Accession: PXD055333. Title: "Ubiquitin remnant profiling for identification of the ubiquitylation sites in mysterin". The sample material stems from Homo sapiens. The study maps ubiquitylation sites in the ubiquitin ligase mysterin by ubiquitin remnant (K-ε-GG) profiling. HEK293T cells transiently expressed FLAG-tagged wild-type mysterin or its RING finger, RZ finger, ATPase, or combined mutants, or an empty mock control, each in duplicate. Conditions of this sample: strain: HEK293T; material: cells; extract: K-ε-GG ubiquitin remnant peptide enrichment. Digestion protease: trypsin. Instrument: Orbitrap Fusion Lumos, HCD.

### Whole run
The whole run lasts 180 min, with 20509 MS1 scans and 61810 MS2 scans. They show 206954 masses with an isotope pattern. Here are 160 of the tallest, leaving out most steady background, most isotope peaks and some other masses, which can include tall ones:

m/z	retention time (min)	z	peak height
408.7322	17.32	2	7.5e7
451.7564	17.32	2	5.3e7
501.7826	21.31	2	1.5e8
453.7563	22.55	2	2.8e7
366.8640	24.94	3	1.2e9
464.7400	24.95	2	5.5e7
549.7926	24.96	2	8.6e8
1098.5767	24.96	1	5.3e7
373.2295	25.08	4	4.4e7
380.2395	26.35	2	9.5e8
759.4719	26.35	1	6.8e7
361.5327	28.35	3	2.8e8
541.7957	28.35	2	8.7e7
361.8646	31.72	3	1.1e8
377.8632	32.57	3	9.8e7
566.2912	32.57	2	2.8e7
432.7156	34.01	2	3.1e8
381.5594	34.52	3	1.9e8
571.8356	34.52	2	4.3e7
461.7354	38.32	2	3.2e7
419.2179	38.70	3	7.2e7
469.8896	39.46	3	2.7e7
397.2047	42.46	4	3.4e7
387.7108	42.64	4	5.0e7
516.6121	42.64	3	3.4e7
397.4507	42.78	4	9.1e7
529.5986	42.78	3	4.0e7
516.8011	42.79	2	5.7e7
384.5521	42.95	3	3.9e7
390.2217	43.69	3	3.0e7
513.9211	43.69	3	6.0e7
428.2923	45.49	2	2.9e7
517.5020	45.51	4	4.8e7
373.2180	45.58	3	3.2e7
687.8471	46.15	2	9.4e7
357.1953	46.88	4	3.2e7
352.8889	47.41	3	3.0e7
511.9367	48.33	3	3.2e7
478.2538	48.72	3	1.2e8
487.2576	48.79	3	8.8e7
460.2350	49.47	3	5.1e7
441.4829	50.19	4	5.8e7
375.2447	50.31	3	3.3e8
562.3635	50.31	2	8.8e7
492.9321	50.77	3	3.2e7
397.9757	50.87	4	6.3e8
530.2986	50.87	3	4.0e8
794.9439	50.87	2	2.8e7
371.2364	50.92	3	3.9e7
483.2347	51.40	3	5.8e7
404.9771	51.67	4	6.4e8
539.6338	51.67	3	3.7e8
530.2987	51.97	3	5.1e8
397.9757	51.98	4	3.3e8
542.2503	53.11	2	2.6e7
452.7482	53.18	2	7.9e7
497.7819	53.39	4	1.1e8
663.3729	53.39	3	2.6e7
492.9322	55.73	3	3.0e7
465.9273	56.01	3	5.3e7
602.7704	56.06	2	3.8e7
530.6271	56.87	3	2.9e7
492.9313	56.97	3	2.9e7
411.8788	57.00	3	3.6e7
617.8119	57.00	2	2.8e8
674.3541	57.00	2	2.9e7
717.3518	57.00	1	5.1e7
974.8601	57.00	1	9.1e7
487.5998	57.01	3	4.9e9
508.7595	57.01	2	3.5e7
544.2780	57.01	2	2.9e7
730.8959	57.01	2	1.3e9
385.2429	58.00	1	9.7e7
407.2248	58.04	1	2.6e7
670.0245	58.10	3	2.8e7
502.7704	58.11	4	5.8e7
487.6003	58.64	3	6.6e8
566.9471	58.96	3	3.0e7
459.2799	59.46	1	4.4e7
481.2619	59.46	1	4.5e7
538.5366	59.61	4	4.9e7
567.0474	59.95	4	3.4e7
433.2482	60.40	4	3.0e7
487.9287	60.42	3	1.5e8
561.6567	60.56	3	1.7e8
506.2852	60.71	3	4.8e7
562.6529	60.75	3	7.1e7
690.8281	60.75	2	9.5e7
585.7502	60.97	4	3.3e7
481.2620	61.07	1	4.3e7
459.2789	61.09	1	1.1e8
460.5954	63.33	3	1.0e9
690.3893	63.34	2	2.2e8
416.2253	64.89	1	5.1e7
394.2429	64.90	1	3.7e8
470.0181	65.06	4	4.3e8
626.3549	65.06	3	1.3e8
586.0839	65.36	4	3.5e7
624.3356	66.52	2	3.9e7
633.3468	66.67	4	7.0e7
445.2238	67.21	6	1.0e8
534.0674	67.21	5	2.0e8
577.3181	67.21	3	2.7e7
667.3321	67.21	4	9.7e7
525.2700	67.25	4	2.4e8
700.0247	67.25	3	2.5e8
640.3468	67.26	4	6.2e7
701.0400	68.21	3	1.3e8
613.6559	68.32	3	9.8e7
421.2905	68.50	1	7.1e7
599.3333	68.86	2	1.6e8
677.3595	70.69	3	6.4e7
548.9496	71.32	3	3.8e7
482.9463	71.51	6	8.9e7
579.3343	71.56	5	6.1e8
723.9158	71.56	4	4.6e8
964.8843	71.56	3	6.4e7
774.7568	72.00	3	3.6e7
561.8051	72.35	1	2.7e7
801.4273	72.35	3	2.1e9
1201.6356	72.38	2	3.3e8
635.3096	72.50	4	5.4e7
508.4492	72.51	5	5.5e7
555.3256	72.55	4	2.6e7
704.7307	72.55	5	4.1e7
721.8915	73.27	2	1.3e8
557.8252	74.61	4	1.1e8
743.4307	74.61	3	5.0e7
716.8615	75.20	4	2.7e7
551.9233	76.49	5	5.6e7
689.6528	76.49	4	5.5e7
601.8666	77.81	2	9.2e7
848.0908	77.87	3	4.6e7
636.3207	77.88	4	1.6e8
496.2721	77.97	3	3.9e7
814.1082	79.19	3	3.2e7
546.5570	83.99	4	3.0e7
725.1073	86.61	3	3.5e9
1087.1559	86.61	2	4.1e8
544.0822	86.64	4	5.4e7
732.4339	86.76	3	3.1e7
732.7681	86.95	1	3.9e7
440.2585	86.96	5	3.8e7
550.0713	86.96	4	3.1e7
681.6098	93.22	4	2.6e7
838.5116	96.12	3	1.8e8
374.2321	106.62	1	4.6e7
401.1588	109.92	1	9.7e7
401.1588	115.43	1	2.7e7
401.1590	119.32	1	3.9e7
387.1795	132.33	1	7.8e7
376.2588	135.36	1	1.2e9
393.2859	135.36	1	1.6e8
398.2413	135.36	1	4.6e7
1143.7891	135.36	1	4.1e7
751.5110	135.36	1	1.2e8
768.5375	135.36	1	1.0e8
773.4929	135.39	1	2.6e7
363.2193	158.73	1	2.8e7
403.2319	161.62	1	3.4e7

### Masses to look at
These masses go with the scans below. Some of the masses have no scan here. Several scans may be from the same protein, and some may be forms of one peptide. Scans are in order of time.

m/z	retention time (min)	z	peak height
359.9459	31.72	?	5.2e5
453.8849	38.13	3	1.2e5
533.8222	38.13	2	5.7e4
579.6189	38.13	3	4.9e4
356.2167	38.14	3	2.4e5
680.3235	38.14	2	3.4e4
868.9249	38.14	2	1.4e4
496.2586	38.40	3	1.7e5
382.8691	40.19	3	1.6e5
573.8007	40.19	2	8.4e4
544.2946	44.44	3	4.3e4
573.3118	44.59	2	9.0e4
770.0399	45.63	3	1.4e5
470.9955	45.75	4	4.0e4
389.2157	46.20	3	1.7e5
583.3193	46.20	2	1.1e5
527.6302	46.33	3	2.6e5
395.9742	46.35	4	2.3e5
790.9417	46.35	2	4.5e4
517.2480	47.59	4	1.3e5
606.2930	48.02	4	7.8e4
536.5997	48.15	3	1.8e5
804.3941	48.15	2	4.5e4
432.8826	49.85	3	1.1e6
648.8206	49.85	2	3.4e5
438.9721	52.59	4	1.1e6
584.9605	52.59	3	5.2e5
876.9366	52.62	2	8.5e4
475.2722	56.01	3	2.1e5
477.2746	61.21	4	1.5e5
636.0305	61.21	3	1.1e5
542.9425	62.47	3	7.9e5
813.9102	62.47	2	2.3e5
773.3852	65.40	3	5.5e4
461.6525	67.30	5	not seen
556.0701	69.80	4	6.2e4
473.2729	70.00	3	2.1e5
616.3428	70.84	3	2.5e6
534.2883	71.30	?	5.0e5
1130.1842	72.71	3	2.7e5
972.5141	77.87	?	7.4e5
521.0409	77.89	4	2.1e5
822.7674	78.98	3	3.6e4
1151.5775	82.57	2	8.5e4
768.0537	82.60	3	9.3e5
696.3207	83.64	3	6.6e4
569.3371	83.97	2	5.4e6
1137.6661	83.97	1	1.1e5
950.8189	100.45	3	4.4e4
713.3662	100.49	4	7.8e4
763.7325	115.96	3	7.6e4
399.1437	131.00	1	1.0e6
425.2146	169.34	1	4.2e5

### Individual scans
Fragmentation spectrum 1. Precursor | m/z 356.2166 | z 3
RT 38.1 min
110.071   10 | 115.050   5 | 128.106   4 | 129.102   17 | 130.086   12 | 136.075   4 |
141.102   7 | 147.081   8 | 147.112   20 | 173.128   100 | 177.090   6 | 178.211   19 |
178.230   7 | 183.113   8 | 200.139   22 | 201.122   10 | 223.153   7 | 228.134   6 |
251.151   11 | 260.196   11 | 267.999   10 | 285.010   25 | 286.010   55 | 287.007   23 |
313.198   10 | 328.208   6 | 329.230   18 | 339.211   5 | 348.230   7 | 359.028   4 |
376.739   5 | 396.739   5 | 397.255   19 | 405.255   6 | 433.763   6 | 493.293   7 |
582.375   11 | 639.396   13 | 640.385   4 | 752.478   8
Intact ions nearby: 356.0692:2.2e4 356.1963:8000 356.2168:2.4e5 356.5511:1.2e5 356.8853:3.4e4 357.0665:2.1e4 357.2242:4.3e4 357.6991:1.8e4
Assignments:
| m/z | ion |
|---|---|
| 147.112 | y1 |
| 260.196 | y2 |
| 397.255 | y3 |
| 639.396 | y4 |
| 752.478 | y5 |
| 376.739 | y5++ |
| 433.763 | y6++ |
| 201.122 | b2 |
| 129.102 | y1-H2O |
| 130.086 | y1-NH3 |
| 183.113 | b2-H2O |
| 173.128 | a2 |
| 200.139 | internal LN-CO |
| 223.153 | internal HI-CO |
| 228.134 | internal LN |
| 251.151 | internal HI |
| 110.071 | immonium H |
First choice: SLNLK(+114.04)HIK (confidence 0.99)
Source protein: Spliceosome RNA helicase DDX39B (DDX39B, Q13838)

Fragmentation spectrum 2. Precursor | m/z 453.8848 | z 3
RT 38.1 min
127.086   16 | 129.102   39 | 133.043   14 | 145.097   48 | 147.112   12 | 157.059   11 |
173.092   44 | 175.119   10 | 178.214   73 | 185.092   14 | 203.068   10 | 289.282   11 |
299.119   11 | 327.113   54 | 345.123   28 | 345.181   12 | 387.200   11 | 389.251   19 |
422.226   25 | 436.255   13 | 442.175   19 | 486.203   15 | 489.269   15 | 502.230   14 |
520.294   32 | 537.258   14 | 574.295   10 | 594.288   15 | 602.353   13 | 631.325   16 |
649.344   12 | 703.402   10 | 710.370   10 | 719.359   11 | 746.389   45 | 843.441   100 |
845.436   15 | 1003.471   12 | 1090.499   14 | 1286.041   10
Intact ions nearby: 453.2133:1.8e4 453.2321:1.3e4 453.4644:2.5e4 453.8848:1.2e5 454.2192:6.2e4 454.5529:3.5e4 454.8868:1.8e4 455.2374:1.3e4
Assignments:
| m/z | ion |
|---|---|
| 147.112 | y1 |
| 389.251 | y2 |
| 520.294 | y3 |
| 649.344 | y4 |
| 746.389 | y5 |
| 843.441 | y6 |
| 422.226 | y6++ |
| 1003.471 | y7 |
| 502.230 | y7++ |
| 1090.499 | y8 |
| 594.288 | y9++ |
| 173.092 | b2 |
| 129.102 | y1-H2O |
| 631.325 | y4-H2O |
| 145.097 | a2 |
| 185.092 | internal PS |
| 327.113 | internal PSC(+57.02)-H2O |
| 345.123 | internal PSC(+57.02) |
| 442.175 | internal PSC(+57.02)P |
| 133.043 | immonium C(cam) |
First choice: ATPSC(+57.02)PPEMK(+114.04)K (confidence 0.99)
Source protein: Transmembrane protein 214 (TMEM214, Q6NUQ4)

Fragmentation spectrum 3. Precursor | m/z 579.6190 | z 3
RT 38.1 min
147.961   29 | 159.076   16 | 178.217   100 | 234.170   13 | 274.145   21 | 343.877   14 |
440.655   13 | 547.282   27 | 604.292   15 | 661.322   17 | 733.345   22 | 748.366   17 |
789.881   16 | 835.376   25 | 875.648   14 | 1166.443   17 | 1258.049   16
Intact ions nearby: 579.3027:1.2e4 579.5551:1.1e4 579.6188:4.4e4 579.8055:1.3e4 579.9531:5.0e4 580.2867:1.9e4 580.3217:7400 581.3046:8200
Assignments:
| m/z | ion |
|---|---|
| 547.282 | y5 |
| 274.145 | y5++ |
| 661.322 | y7 |
| 748.366 | y8 |
| 835.376 | y9 |
| 733.345 | y14++ |
| 789.881 | y15++ |
| 159.076 | b2 |
First choice: SAISK(+114.04)TAESSGGPSTSR (confidence 0.90)
Source protein: General transcription and DNA repair factor IIH helicase/translocase subunit XPB (ERCC3, P19447)

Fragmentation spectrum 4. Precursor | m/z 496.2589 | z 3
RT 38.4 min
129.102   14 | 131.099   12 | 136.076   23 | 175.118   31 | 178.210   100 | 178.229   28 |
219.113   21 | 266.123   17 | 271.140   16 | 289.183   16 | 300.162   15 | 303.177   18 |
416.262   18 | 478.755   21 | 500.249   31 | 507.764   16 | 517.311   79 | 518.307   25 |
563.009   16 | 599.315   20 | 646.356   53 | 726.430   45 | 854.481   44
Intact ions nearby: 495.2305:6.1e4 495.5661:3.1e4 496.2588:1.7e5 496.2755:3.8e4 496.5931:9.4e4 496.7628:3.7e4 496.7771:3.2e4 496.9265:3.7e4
Assignments:
| m/z | ion |
|---|---|
| 175.118 | y1 |
| 303.177 | y2 |
| 416.262 | y3 |
| 517.311 | y4 |
| 646.356 | y5 |
| 300.162 | b2 |
| 500.249 | b4 |
| 599.315 | b5 |
First choice: GK(+114.04)AEVNQETIQR (confidence 0.99)
Source protein: SS18-like protein 2 (SS18L2, Q9UHA2)

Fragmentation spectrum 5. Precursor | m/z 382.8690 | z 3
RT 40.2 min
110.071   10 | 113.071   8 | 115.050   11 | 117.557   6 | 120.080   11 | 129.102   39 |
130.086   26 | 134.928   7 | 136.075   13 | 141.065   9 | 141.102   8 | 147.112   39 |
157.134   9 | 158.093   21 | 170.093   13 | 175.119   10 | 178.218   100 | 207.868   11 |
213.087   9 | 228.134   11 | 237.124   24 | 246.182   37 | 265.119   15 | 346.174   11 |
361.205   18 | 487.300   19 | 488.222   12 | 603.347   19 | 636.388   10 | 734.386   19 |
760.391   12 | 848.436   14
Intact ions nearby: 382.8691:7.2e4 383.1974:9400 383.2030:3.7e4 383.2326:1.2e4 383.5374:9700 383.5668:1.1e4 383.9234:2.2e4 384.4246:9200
Assignments:
| m/z | ion |
|---|---|
| 147.112 | y1 |
| 246.182 | y2 |
| 361.205 | y3 |
| 603.347 | y4 |
| 734.386 | y5 |
| 848.436 | y6 |
| 129.102 | y1-H2O |
| 130.086 | y1-NH3 |
| 158.093 | a2 |
First choice: NAINMK(+114.04)DVK (confidence 0.99)
Source protein: Synaptotagmin-1 (SYT1, P21579)

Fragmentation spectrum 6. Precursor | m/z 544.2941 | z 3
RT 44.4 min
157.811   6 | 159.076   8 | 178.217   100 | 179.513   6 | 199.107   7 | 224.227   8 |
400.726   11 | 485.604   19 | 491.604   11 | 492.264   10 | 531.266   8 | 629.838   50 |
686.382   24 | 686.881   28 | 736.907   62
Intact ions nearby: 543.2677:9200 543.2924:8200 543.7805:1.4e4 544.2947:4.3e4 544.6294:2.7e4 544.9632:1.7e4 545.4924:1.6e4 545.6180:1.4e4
Assignments:
| m/z | ion |
|---|---|
| 531.266 | y4 |
| 400.726 | y6++ |
| 629.838 | y9++ |
| 686.382 | y10++ |
| 736.907 | y11++ |
| 491.604 | y11+++ |
| 159.076 | b2 |
| 686.881 | y10++ 13C |
First choice: SATLSK(+114.04)EIRPVC(+57.02)R (confidence 0.90)
Source protein: Spliceosome RNA helicase DDX39B (DDX39B, Q13838)

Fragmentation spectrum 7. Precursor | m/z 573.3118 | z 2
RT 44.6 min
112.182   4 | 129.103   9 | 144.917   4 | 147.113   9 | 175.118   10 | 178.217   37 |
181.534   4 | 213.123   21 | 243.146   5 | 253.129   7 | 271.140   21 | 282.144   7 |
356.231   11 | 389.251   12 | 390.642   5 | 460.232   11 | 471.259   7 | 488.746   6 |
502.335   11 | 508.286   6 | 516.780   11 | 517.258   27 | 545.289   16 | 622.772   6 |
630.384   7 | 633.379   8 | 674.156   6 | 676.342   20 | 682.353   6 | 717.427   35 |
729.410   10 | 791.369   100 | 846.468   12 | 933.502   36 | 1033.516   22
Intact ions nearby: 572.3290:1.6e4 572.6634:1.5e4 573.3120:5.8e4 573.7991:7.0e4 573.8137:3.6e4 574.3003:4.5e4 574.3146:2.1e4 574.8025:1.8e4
Assignments:
| m/z | ion |
|---|---|
| 147.113 | y1 |
| 389.251 | y2 |
| 502.335 | y3 |
| 717.427 | y5 |
| 846.468 | y6 |
| 933.502 | y7 |
| 213.123 | b2 |
| 129.103 | y1-H2O |
| 282.144 | b3-H2O |
First choice: (+42.01)-AVSESQLK(+114.04)K (confidence 0.99)
Source protein: Tumor susceptibility gene 101 protein (TSG101, Q99816)

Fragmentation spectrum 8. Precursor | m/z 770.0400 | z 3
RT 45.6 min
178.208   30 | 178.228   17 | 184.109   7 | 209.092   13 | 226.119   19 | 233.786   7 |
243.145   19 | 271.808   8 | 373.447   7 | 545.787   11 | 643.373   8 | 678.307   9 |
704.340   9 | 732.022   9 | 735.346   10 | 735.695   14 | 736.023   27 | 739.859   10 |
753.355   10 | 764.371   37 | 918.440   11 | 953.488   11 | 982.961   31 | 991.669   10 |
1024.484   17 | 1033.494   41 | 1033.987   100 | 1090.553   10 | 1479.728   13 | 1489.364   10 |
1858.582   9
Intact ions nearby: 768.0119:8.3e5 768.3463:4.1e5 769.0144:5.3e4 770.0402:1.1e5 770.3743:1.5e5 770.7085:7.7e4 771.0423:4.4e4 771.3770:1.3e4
Assignments:
| m/z | ion |
|---|---|
| 953.488 | y7 |
| 1090.553 | y8 |
| 545.787 | y8++ |
| 704.340 | y11++ |
| 739.859 | y12++ |
| 918.440 | y15++ |
| 982.961 | y16++ |
| 1033.494 | y17++ |
| 732.022 | y18+++ |
| 243.145 | b2 |
| 678.307 | b12++ |
| 1024.484 | y17-H2O++ |
| 226.119 | b2-NH3 |
| 764.371 | precursor-NH3+++ |
First choice: NKTEDLEATSEHFK(+114.04)TTSQK (confidence 0.55) / NKTEDLEATSEHFKTTSQK(+114.04) (confidence 0.35)
The doubt is over which residue is modified.
Source protein: Vesicle-associated membrane protein 8 (VAMP8, Q9BV40)

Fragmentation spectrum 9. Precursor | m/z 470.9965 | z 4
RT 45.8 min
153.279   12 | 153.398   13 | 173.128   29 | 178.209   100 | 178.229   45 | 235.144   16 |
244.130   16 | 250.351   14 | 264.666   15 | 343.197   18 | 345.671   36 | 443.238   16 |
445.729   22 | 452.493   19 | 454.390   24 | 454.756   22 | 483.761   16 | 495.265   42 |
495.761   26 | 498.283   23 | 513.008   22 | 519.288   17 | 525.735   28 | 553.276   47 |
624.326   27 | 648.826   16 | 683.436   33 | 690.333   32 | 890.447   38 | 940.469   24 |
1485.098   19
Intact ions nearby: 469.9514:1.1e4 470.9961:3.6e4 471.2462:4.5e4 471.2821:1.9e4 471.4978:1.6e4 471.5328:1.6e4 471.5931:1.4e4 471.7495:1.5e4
Assignments:
| m/z | ion |
|---|---|
| 553.276 | y5 |
| 690.333 | y6 |
| 345.671 | y6++ |
| 890.447 | y8 |
| 445.729 | y8++ |
| 495.265 | y9++ |
| 648.826 | y12++ |
| 244.130 | b2 |
| 343.197 | b3 |
First choice: KDVK(+114.04)GSYVSIHSSGFR (confidence 0.85) / K(+114.04)DVKGSYVSIHSSGFR (confidence 0.05)
The doubt is over which residue is modified.
Source protein: Spliceosome RNA helicase DDX39B (DDX39B, Q13838)

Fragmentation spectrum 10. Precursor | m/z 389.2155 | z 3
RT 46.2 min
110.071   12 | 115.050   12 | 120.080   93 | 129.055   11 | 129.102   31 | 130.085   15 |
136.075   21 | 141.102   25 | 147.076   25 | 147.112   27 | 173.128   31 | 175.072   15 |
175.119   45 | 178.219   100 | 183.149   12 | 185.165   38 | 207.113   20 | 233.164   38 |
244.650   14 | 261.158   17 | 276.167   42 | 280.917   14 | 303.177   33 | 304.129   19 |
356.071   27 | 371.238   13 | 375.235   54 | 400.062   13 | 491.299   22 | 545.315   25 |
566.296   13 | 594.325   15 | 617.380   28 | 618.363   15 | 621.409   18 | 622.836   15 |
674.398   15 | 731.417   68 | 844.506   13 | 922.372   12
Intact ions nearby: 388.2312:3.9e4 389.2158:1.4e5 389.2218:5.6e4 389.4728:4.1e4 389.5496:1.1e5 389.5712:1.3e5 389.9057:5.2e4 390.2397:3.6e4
Assignments:
| m/z | ion |
|---|---|
| 175.119 | y1 |
| 276.167 | y2 |
| 375.235 | y3 |
| 617.380 | y4 |
| 731.417 | y5 |
| 844.506 | y6 |
| 175.072 | b2 |
| 304.129 | b3-H2O |
| 147.076 | a2 |
| 120.080 | immonium F |
First choice: SSFINK(+114.04)VTR (confidence 0.99)
Source protein: GTP-binding protein 4 (GTPBP4, Q9BZE4)

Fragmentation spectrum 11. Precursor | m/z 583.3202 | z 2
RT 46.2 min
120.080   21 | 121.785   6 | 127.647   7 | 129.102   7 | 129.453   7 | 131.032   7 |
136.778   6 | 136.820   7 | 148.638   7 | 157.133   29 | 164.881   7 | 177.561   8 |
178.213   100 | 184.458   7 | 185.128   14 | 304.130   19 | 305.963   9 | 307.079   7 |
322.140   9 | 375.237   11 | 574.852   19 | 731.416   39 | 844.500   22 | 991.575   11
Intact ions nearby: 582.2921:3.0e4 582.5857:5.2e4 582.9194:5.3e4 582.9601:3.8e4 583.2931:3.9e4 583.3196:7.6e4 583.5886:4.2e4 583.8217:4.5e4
The same neutral mass as scan 10, in a different charge state and at about the same time. Recurring here: that scan's y3, y5 and y6.
Assignments:
| m/z | ion |
|---|---|
| 375.237 | y3 |
| 731.416 | y5 |
| 844.500 | y6 |
| 991.575 | y7 |
| 322.140 | b3 |
| 304.130 | b3-H2O |
| 120.080 | immonium F |
First choice: SSFINK(+114.04)VTR (confidence 0.99)
Source protein: GTP-binding protein 4 (GTPBP4, Q9BZE4)

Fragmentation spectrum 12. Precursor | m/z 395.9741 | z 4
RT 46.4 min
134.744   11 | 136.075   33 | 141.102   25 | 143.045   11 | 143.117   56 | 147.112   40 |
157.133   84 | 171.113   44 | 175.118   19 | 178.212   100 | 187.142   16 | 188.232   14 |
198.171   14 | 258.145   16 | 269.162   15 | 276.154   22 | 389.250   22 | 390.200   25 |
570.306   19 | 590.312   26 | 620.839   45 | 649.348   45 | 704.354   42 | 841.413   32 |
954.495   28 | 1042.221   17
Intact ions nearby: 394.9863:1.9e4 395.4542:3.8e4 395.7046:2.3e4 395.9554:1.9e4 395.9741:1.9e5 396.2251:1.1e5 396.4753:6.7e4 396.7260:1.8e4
Assignments:
| m/z | ion |
|---|---|
| 147.112 | y1 |
| 276.154 | y2 |
| 390.200 | y3 |
| 590.312 | y5 |
| 704.354 | y6 |
| 841.413 | y7 |
| 954.495 | y8 |
| 649.348 | y10++ |
| 171.113 | b2 |
| 258.145 | y2-H2O |
| 143.117 | a2 |
First choice: VALTK(+114.04)LHNSLNEK (confidence 0.99)
Source protein: E3 UFM1-protein ligase 1 (UFL1, O94874)

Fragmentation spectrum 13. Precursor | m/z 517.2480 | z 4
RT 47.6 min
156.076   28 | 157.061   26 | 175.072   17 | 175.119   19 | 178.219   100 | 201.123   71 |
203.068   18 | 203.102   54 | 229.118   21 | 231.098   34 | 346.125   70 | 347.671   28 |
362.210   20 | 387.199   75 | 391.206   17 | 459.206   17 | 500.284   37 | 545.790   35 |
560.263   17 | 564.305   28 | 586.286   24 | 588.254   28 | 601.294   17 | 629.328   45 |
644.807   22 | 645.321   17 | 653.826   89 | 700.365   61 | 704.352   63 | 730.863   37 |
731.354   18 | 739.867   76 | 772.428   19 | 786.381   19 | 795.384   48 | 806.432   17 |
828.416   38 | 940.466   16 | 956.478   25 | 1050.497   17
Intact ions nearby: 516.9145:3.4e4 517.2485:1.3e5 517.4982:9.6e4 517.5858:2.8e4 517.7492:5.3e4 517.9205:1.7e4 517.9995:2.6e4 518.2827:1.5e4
Assignments:
| m/z | ion |
|---|---|
| 362.210 | y3 |
| 564.305 | y5 |
| 806.432 | y6 |
| 545.790 | y8++ |
| 653.826 | y10++ |
| 704.352 | y11++ |
| 739.867 | y12++ |
| 231.098 | b2 |
| 346.125 | b3 |
| 459.206 | b4 |
| 588.254 | b5 |
| 601.294 | y9-H2O++ |
| 644.807 | y10-H2O++ |
| 645.321 | y10-NH3++ |
| 730.863 | y12-H2O++ |
| 731.354 | y12-NH3++ |
| 795.384 | y13-H2O++ |
| 203.102 | a2 |
| 201.123 | internal DL-CO |
| 229.118 | internal DL |
First choice: TEDLEATSEHFK(+114.04)TTSQK (confidence 0.99)
Source protein: Vesicle-associated membrane protein 8 (VAMP8, Q9BV40)

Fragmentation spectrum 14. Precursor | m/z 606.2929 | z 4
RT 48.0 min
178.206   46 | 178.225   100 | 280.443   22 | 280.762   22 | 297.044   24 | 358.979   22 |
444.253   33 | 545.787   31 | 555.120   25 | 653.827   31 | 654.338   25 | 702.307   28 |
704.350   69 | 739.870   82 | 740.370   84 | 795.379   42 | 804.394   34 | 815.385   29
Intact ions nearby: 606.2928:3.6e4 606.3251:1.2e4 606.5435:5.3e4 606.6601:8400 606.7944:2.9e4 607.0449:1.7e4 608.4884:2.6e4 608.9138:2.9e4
Assignments:
| m/z | ion |
|---|---|
| 545.787 | y8++ |
| 653.827 | y10++ |
| 704.350 | y11++ |
| 739.870 | y12++ |
| 804.394 | y13++ |
| 702.307 | b5 |
| 815.385 | b6 |
| 795.379 | y13-H2O++ |
| 740.370 | y12++ 13C |
First choice: NK(+114.04)TEDLEATSEHFK(+114.04)TTSQK (confidence 0.30)
Source protein: Vesicle-associated membrane protein 8 (VAMP8, Q9BV40), if the peptide is right

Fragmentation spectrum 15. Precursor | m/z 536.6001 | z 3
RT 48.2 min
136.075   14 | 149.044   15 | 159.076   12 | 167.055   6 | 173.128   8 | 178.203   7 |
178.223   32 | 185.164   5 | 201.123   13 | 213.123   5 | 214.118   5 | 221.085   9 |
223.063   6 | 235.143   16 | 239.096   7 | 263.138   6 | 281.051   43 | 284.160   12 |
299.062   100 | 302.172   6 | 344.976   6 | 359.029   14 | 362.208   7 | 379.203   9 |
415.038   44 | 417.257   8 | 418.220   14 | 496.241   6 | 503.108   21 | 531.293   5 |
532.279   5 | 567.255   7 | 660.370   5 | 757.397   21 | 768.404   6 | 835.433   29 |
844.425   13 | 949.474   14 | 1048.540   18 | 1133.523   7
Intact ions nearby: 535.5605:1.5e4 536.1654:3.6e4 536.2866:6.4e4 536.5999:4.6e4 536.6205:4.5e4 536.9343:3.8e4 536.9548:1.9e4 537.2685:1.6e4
Assignments:
| m/z | ion |
|---|---|
| 417.257 | y2 |
| 532.279 | y3 |
| 757.397 | y5 |
| 379.203 | y5++ |
| 844.425 | y6 |
| 567.255 | y8++ |
| 263.138 | b2 |
| 362.208 | b3 |
| 235.143 | a2 |
| 136.075 | immonium Y |
First choice: YVVLC(+57.02)ESPQDK(+114.04)R (confidence 0.99)
Source protein: TBC1 domain family member 15 (TBC1D15, Q8TC07)

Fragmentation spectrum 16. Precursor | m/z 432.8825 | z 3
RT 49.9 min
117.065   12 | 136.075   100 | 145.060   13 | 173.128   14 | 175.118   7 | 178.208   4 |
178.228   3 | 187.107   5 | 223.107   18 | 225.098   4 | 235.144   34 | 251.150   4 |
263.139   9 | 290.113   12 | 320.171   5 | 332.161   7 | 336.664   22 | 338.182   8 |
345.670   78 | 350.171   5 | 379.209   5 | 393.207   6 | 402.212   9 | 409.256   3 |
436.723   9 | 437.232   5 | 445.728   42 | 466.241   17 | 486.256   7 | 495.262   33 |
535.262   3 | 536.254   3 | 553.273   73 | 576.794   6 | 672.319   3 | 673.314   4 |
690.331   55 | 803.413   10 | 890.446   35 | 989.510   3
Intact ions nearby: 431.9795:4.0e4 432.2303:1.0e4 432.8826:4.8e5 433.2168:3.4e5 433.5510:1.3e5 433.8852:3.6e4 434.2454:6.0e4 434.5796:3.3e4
Against scan 9, the neutral mass is about 584.33 Da lighter. The peaks in common include scan 9's y5, y6, y6++, y8, y8++ and y9++.
Assignments:
| m/z | ion |
|---|---|
| 175.118 | y1 |
| 379.209 | y3 |
| 466.241 | y4 |
| 553.273 | y5 |
| 690.331 | y6 |
| 345.670 | y6++ |
| 803.413 | y7 |
| 402.212 | y7++ |
| 890.446 | y8 |
| 445.728 | y8++ |
| 989.510 | y9 |
| 495.262 | y9++ |
| 576.794 | y10++ |
| 145.060 | b2 |
| 535.262 | y5-H2O |
| 672.319 | y6-H2O |
| 336.664 | y6-H2O++ |
| 393.207 | y7-H2O++ |
| 436.723 | y8-H2O++ |
| 486.256 | y9-H2O++ |
| 290.113 | b3-H2O |
| 117.065 | a2 |
| 187.107 | internal VS |
| 225.098 | internal HS |
| 235.144 | internal YV-CO |
| 251.150 | internal IH |
| 263.139 | internal YV |
| 320.171 | internal SIH-H2O |
| 332.161 | internal SYV-H2O |
| 338.182 | internal SIH |
| 350.171 | internal SYV |
| 136.075 | immonium Y |
First choice: GSYVSIHSSGFR (confidence 0.99)
Source protein: Spliceosome RNA helicase DDX39B (DDX39B, Q13838) (or a close relative)

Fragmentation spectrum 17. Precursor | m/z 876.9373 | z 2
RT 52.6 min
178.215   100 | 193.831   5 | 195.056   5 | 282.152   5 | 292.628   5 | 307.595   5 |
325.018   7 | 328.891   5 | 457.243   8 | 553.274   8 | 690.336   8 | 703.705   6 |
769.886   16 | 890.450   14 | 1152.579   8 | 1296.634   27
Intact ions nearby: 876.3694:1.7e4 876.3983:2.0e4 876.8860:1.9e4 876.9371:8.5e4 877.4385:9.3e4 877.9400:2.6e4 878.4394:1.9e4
Relative to scan 9, this peptide measures about 128.10 Da lighter. The peaks in common include scan 9's y5, y6 and y8.
Assignments:
| m/z | ion |
|---|---|
| 553.274 | y5 |
| 690.336 | y6 |
| 890.450 | y8 |
| 1152.579 | y10 |
| 1296.634 | y12 |
| 769.886 | y13++ |
| 457.243 | b3 |
First choice: DVK(+114.04)GSYVSIHSSGFR (confidence 0.90)
Source protein: Spliceosome RNA helicase DDX39B (DDX39B, Q13838)

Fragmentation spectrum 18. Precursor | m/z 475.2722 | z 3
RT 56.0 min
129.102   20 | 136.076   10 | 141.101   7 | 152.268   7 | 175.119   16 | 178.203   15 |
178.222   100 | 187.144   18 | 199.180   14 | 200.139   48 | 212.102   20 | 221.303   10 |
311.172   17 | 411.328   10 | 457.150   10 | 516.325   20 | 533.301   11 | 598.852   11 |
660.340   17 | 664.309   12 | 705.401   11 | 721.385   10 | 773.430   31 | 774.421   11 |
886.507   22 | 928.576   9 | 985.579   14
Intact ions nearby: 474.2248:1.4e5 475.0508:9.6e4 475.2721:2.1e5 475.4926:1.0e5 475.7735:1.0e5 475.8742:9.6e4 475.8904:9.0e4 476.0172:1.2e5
Assignments:
| m/z | ion |
|---|---|
| 175.119 | y1 |
| 660.340 | y4 |
| 773.430 | y5 |
| 886.507 | y6 |
| 985.579 | y7 |
| 598.852 | y9++ |
| 200.139 | a2 |
| 311.172 | internal PNV |
First choice: NLPNVIINEK(+114.04)R (confidence 0.99)
Source protein: U3 small nucleolar RNA-associated protein 14 homolog A (UTP14A, Q9BVJ6)

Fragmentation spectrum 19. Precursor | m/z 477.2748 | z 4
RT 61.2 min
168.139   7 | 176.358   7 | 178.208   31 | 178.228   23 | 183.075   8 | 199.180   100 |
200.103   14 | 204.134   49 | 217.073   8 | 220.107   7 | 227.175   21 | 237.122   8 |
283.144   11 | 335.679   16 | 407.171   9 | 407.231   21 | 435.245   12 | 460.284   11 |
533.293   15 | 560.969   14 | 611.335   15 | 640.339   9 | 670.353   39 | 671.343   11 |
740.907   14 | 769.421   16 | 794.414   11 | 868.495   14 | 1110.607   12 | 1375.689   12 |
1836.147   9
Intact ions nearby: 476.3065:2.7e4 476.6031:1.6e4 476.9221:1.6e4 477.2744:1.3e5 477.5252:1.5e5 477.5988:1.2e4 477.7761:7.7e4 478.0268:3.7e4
Assignments:
| m/z | ion |
|---|---|
| 204.134 | y2 |
| 533.293 | y5 |
| 670.353 | y6 |
| 335.679 | y6++ |
| 769.421 | y7 |
| 868.495 | y8 |
| 1110.607 | y10 |
| 740.907 | y12++ |
| 227.175 | b2 |
| 611.335 | y11-NH3++ |
| 199.180 | a2 |
| 200.103 | internal AQ |
First choice: LIAQK(+114.04)QLEVVHTLDGK (confidence 0.99)
Source protein: E3 UFM1-protein ligase 1 (UFL1, O94874)

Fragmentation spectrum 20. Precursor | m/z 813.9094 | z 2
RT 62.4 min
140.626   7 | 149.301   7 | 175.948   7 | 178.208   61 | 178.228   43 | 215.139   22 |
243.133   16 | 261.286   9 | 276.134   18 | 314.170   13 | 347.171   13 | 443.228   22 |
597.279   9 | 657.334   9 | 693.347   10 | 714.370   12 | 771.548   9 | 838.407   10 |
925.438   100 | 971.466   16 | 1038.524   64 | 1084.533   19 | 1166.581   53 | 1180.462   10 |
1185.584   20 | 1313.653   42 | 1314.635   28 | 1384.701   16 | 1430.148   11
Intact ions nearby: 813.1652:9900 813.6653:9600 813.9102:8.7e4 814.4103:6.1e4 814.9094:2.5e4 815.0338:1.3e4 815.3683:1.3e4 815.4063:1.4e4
Assignments:
| m/z | ion |
|---|---|
| 838.407 | y5 |
| 925.438 | y6 |
| 1038.524 | y7 |
| 1166.581 | y8 |
| 1313.653 | y9 |
| 657.334 | y9++ |
| 1384.701 | y10 |
| 243.133 | b2 |
| 314.170 | b3 |
| 443.228 | b4-H2O |
| 215.139 | a2 |
| 276.134 | internal FQ |
| 347.171 | internal AFQ |
First choice: ELAFQISK(+114.04)EYER (confidence 0.99)
Source protein: Spliceosome RNA helicase DDX39B (DDX39B, Q13838) (or a close relative)

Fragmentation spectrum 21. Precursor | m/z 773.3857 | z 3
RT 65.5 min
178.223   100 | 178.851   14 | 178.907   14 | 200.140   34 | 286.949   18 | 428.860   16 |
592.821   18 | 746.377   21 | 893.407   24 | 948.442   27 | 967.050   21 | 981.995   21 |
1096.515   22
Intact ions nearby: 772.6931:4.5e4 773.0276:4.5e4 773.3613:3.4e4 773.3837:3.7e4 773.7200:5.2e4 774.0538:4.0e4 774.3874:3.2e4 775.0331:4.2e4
Assignments:
| m/z | ion |
|---|---|
| 746.377 | y6 |
| 893.407 | y7 |
| 981.995 | y16++ |
| 200.140 | a2 |
First choice: NLQSEVEGVK(+114.04)NIM(+15.99)TQNVER (confidence 0.60)
Source protein: Vesicle-associated membrane protein 8 (VAMP8, Q9BV40), if the peptide is right

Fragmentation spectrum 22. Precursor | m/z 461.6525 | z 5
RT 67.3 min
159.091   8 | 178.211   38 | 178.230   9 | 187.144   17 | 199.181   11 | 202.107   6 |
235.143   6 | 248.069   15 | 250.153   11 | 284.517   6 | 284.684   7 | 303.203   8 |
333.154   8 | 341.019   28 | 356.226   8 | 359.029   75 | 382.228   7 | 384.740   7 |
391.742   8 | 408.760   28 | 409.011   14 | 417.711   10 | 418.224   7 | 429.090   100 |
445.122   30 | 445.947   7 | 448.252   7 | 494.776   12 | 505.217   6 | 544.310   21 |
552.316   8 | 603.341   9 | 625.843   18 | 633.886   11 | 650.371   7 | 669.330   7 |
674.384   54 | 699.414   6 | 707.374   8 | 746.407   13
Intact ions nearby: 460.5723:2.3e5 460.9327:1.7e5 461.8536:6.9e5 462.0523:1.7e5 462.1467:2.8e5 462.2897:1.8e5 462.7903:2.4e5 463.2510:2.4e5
Assignments:
| m/z | ion |
|---|---|
| 746.407 | y6 |
| 494.776 | y7++ |
| 544.310 | y8++ |
| 625.843 | y9++ |
| 707.374 | y10++ |
| 382.228 | b7++ |
| 187.144 | a2 |
First choice: LTLHGLQQYYVK(+114.04)LKDNEK (confidence 0.85)
Source protein: Spliceosome RNA helicase DDX39B (DDX39B, Q13838)

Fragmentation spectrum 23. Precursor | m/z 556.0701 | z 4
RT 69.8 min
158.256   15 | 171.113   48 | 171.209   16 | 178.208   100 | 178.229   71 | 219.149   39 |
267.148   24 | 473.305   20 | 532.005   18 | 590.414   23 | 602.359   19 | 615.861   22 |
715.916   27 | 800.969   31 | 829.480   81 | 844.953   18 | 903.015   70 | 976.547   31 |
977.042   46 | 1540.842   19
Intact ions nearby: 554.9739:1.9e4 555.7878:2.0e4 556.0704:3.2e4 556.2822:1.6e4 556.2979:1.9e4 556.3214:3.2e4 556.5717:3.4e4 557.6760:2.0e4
Assignments:
| m/z | ion |
|---|---|
| 615.861 | y9++ |
| 715.916 | y11++ |
| 800.969 | y13++ |
| 829.480 | y14++ |
| 903.015 | y15++ |
| 976.547 | y16++ |
| 171.113 | b2 |
| 977.042 | y16++ 13C |
First choice: VAVFFGGLSIK(+114.04)KDEEVLKK (confidence 0.40) / VAVFFGGLSIKK(+114.04)DEEVLKK (confidence 0.35) / VAVFFGGLSIKKDEEVLK(+114.04)K (confidence 0.10)
The doubt is over which residue is modified.
Source protein: Spliceosome RNA helicase DDX39B (DDX39B, Q13838)

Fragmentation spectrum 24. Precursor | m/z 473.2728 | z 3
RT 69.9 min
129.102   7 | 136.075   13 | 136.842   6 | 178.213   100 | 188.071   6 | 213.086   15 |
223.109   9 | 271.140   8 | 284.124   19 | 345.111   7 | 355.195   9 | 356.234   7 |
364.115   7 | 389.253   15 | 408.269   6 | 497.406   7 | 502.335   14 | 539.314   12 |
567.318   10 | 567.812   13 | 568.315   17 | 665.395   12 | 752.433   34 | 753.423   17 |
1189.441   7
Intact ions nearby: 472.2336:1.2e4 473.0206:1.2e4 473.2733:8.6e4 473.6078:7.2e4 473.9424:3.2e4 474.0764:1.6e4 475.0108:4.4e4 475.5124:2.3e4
Assignments:
| m/z | ion |
|---|---|
| 389.253 | y2 |
| 502.335 | y3 |
| 665.395 | y4 |
| 752.433 | y5 |
| 567.812 | y9++ |
| 567.318 | b6 |
| 753.423 | b8 |
| 129.102 | y1-H2O |
| 284.124 | internal PDA |
| 136.075 | immonium Y |
| 568.315 | y9++ 13C |
First choice: LGIPDAVSYIK(+114.04)K (confidence 0.95)
Source protein: E3 UFM1-protein ligase 1 (UFL1, O94874)

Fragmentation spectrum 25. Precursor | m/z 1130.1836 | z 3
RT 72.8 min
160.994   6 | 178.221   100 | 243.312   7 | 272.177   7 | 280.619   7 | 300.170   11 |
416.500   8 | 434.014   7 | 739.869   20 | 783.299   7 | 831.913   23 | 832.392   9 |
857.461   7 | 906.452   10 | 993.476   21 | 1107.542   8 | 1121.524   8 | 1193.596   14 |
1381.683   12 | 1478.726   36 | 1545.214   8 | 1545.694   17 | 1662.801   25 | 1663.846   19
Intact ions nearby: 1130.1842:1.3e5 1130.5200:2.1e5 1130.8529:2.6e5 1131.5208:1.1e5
Assignments:
| m/z | ion |
|---|---|
| 906.452 | y7 |
| 993.476 | y8 |
| 1193.596 | y10 |
| 1381.683 | y12 |
| 1478.726 | y13 |
| 739.869 | y13++ |
| 1662.801 | y15 |
| 831.913 | y15++ |
| 1545.214 | y28++ |
| 300.170 | b2 |
| 272.177 | a2 |
First choice: LWTSASDQQMTEFSNPSPSTSISAEGK(+114.04)TMR (confidence 0.60)
Source protein: Nucleoporin NDC1 (NDC1, Q9BTX1), if the peptide is right

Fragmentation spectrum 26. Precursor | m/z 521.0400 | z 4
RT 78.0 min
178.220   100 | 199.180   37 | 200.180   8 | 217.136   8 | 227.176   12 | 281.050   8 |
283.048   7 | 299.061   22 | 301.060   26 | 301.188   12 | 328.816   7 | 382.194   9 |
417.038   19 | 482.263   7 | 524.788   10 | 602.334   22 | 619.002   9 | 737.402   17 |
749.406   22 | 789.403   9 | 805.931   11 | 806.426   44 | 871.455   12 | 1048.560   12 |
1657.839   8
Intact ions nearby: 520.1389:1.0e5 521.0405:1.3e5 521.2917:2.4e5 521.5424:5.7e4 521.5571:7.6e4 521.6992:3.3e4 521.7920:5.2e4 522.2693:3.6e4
Assignments:
| m/z | ion |
|---|---|
| 301.188 | y3 |
| 602.334 | y6 |
| 749.406 | y7 |
| 806.426 | y8 |
| 1048.560 | y9 |
| 524.788 | y9++ |
| 737.402 | y13++ |
| 805.931 | y14++ |
| 871.455 | y15++ |
| 619.002 | y16+++ |
| 227.176 | b2 |
| 789.403 | y8-NH3 |
| 199.180 | a2 |
| 382.194 | internal LMH |
First choice: LLLMHPNLTK(+114.04)GFGMIGPK (confidence 0.99)
Source protein: Transmembrane protein 214 (TMEM214, Q6NUQ4)

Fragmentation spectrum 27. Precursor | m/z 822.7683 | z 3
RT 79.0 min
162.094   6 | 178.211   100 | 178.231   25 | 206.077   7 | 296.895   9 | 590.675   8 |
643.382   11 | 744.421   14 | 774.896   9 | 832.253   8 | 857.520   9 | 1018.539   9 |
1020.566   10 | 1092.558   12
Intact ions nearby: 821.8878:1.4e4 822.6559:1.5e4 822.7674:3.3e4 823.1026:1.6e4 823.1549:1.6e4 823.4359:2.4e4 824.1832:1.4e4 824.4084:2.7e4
Assignments:
| m/z | ion |
|---|---|
| 643.382 | y6 |
| 744.421 | y7 |
| 857.520 | y8 |
| 1020.566 | y9 |
| 1018.539 | b9 |
First choice: (-17.03)-QLEVVHTLDGK(+114.04)EYITPAQISK (confidence 0.90)
Source protein: E3 UFM1-protein ligase 1 (UFL1, O94874)

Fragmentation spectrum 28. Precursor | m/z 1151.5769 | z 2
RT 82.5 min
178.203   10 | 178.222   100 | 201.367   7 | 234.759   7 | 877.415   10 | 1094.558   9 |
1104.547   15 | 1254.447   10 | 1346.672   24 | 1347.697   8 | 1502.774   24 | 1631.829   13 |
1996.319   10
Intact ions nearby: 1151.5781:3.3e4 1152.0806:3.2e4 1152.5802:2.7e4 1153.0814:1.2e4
Assignments:
| m/z | ion |
|---|---|
| 877.415 | y7 |
| 1104.547 | y9 |
| 1346.672 | y10 |
| 1502.774 | y12 |
| 1631.829 | y13 |
| 1094.558 | y18++ |
First choice: NLQSEVEGVK(+114.04)NIMTQNVER (confidence 0.90)
Source protein: Vesicle-associated membrane protein 8 (VAMP8, Q9BV40)

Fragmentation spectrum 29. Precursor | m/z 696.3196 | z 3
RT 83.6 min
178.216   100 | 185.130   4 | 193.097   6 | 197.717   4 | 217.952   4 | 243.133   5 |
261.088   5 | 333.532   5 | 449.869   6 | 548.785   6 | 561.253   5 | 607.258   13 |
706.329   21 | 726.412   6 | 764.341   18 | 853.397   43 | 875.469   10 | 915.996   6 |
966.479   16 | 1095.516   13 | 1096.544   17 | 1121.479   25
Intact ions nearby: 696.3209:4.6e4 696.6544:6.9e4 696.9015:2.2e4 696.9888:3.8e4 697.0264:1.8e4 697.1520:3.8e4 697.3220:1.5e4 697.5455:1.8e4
Assignments:
| m/z | ion |
|---|---|
| 607.258 | y5 |
| 706.329 | y6 |
| 853.397 | y7 |
| 966.479 | y8 |
| 1095.516 | y9 |
| 764.341 | b5 |
| 1121.479 | b8 |
| 243.133 | internal EI |
First choice: K(+114.04)FMQDPMEIFVDDETK (confidence 0.90)
Source protein: Spliceosome RNA helicase DDX39B (DDX39B, Q13838)

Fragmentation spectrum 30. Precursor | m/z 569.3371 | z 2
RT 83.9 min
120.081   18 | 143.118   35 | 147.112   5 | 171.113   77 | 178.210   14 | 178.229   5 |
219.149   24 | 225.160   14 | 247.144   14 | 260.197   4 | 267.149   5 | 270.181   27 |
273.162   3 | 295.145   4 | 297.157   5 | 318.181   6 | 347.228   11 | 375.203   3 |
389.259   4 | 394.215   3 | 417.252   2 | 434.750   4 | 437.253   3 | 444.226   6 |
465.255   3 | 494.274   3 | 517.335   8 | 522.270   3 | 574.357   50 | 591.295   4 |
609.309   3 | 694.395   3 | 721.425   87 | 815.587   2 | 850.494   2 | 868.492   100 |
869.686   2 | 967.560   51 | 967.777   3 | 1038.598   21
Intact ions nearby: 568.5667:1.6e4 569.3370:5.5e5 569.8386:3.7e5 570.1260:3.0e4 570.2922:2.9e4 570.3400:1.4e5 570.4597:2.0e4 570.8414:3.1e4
Assignments:
| m/z | ion |
|---|---|
| 147.112 | y1 |
| 260.197 | y2 |
| 347.228 | y3 |
| 517.335 | y5 |
| 574.357 | y6 |
| 721.425 | y7 |
| 868.492 | y8 |
| 434.750 | y8++ |
| 967.560 | y9 |
| 1038.598 | y10 |
| 171.113 | b2 |
| 270.181 | b3 |
| 417.252 | b4 |
| 143.118 | a2 |
| 219.149 | internal VF-CO |
| 247.144 | internal VF |
| 267.149 | internal FF-CO |
| 295.145 | internal FF |
| 318.181 | internal AVF |
| 375.203 | internal FGGL |
| 394.215 | internal VFF |
| 120.081 | immonium F |
First choice: VAVFFGGLSIK (confidence 0.99)
Source protein: Spliceosome RNA helicase DDX39B (DDX39B, Q13838)

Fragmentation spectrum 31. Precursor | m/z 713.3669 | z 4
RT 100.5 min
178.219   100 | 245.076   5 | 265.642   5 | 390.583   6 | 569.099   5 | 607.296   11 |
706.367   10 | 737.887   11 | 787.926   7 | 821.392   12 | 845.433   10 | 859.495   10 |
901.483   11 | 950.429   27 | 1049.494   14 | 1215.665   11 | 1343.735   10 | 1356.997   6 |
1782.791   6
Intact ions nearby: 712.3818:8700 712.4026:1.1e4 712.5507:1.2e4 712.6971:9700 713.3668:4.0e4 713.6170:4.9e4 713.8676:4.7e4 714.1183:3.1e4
Assignments:
| m/z | ion |
|---|---|
| 859.495 | y6 |
| 1215.665 | y9 |
| 1343.735 | y10 |
| 737.887 | y11++ |
| 901.483 | y14++ |
| 607.296 | b5 |
| 706.367 | b6 |
| 821.392 | b7 |
| 950.429 | b8 |
| 1049.494 | b9 |
| 245.076 | internal DE |
First choice: HVQNQVDEVIDVMQENITK(+114.04)VIER (confidence 0.90)
Source protein: Vesicle-associated membrane protein 4 (VAMP4, O75379)

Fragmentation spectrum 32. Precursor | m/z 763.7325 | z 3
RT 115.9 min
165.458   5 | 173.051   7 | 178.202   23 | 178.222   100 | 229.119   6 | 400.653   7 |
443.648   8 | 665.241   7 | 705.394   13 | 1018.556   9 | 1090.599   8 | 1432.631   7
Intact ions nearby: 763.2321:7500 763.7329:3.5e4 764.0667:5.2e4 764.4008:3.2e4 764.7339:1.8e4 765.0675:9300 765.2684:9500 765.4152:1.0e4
Assignments:
| m/z | ion |
|---|---|
| 705.394 | y6 |
| 1018.556 | y9 |
| 229.119 | b2 |
First choice: IDVEDILC(+57.02)K(+114.04)AEAISLQMVK (confidence 0.60)
Source protein: TBC1 domain family member 15 (TBC1D15, Q8TC07), if the peptide is right

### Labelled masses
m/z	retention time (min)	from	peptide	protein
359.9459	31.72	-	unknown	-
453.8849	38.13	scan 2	ATPSC(+57.02)PPEMK(+114.04)K	TMEM214
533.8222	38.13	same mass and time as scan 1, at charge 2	SLNLK(+114.04)HIK	DDX39B
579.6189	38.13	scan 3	SAISK(+114.04)TAESSGGPSTSR	ERCC3
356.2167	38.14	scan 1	SLNLK(+114.04)HIK	DDX39B
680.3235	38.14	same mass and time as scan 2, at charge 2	ATPSC(+57.02)PPEMK(+114.04)K	TMEM214
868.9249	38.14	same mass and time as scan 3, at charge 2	SAISK(+114.04)TAESSGGPSTSR	ERCC3
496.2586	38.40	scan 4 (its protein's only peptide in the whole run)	GK(+114.04)AEVNQETIQR	SS18L2 (rests on one peptide)
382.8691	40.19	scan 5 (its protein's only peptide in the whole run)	NAINMK(+114.04)DVK	SYT1 (rests on one peptide)
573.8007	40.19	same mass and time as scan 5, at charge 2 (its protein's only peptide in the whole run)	NAINMK(+114.04)DVK	SYT1 (rests on one peptide)
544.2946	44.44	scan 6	SATLSK(+114.04)EIRPVC(+57.02)R	DDX39B
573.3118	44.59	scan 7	(+42.01)-AVSESQLK(+114.04)K	TSG101
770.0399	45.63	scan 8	NKTEDLEATSEHFK(+114.04)TTSQK (site uncertain)	VAMP8
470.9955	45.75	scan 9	KDVK(+114.04)GSYVSIHSSGFR (site uncertain)	DDX39B
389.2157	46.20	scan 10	SSFINK(+114.04)VTR	GTPBP4
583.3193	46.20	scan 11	SSFINK(+114.04)VTR	GTPBP4
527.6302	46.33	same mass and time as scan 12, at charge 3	VALTK(+114.04)LHNSLNEK	UFL1
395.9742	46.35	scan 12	VALTK(+114.04)LHNSLNEK	UFL1
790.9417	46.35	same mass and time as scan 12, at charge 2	VALTK(+114.04)LHNSLNEK	UFL1
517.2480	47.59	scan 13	TEDLEATSEHFK(+114.04)TTSQK	VAMP8
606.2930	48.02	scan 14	NK(+114.04)TEDLEATSEHFK(+114.04)TTSQK (only a guess)	VAMP8, if the peptide is right
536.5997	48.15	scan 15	YVVLC(+57.02)ESPQDK(+114.04)R	TBC1D15
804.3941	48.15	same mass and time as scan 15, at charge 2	YVVLC(+57.02)ESPQDK(+114.04)R	TBC1D15
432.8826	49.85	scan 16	GSYVSIHSSGFR	DDX39B (or a close relative)
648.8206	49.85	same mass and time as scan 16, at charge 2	GSYVSIHSSGFR	DDX39B (or a close relative)
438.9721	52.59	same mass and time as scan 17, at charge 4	DVK(+114.04)GSYVSIHSSGFR	DDX39B
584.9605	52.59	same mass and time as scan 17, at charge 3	DVK(+114.04)GSYVSIHSSGFR	DDX39B
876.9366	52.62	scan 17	DVK(+114.04)GSYVSIHSSGFR	DDX39B
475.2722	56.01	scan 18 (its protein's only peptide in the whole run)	NLPNVIINEK(+114.04)R	UTP14A (rests on one peptide)
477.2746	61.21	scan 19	LIAQK(+114.04)QLEVVHTLDGK	UFL1
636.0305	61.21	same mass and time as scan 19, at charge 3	LIAQK(+114.04)QLEVVHTLDGK	UFL1
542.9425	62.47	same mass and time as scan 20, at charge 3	ELAFQISK(+114.04)EYER	DDX39B (or a close relative)
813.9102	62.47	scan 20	ELAFQISK(+114.04)EYER	DDX39B (or a close relative)
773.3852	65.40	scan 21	NLQSEVEGVK(+114.04)NIM(+15.99)TQNVER (uncertain)	VAMP8, if the peptide is right
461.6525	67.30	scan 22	LTLHGLQQYYVK(+114.04)LKDNEK	DDX39B
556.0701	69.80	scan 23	VAVFFGGLSIK(+114.04)KDEEVLKK (site uncertain)	DDX39B
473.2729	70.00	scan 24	LGIPDAVSYIK(+114.04)K	UFL1
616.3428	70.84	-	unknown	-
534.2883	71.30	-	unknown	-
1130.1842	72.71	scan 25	LWTSASDQQMTEFSNPSPSTSISAEGK(+114.04)TMR (uncertain)	NDC1, if the peptide is right
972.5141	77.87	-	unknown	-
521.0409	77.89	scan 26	LLLMHPNLTK(+114.04)GFGMIGPK	TMEM214
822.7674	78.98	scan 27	(-17.03)-QLEVVHTLDGK(+114.04)EYITPAQISK	UFL1
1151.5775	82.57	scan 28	NLQSEVEGVK(+114.04)NIMTQNVER	VAMP8
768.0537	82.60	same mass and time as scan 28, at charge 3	NLQSEVEGVK(+114.04)NIMTQNVER	VAMP8
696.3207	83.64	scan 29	K(+114.04)FMQDPMEIFVDDETK	DDX39B
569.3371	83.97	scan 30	VAVFFGGLSIK	DDX39B
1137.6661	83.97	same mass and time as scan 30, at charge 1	VAVFFGGLSIK	DDX39B
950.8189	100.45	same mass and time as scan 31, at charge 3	HVQNQVDEVIDVMQENITK(+114.04)VIER	VAMP4
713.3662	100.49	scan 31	HVQNQVDEVIDVMQENITK(+114.04)VIER	VAMP4
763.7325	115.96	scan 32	IDVEDILC(+57.02)K(+114.04)AEAISLQMVK (uncertain)	TBC1D15, if the peptide is right
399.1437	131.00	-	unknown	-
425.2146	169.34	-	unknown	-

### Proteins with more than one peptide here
- Scans 1, 6, 9, 16, 17, 20, 22, 23, 29 and 30: 10 peptides of Spliceosome RNA helicase DDX39B (DDX39B, Q13838). These scans cover residues 33-48, 124-135, 145-163, 184-191 and 228-274 of its 428 residues. 2 of the peptides could also come from a close relative.
- Scans 2 and 26: 2 peptides of Transmembrane protein 214 (TMEM214, Q6NUQ4). These scans cover residues 301-318 and 373-383 of its 689 residues.
- Scans 8, 13 and 28: 3 peptides of Vesicle-associated membrane protein 8 (VAMP8, Q9BV40). These scans cover residues 15-33 and 46-64 of its 100 residues. Scans 14 and 21 may belong here too.
- Scans 12, 19, 24 and 27: 4 peptides of E3 UFM1-protein ligase 1 (UFL1, O94874). These scans cover residues 39-64, 275-286 and 621-633 of its 794 residues.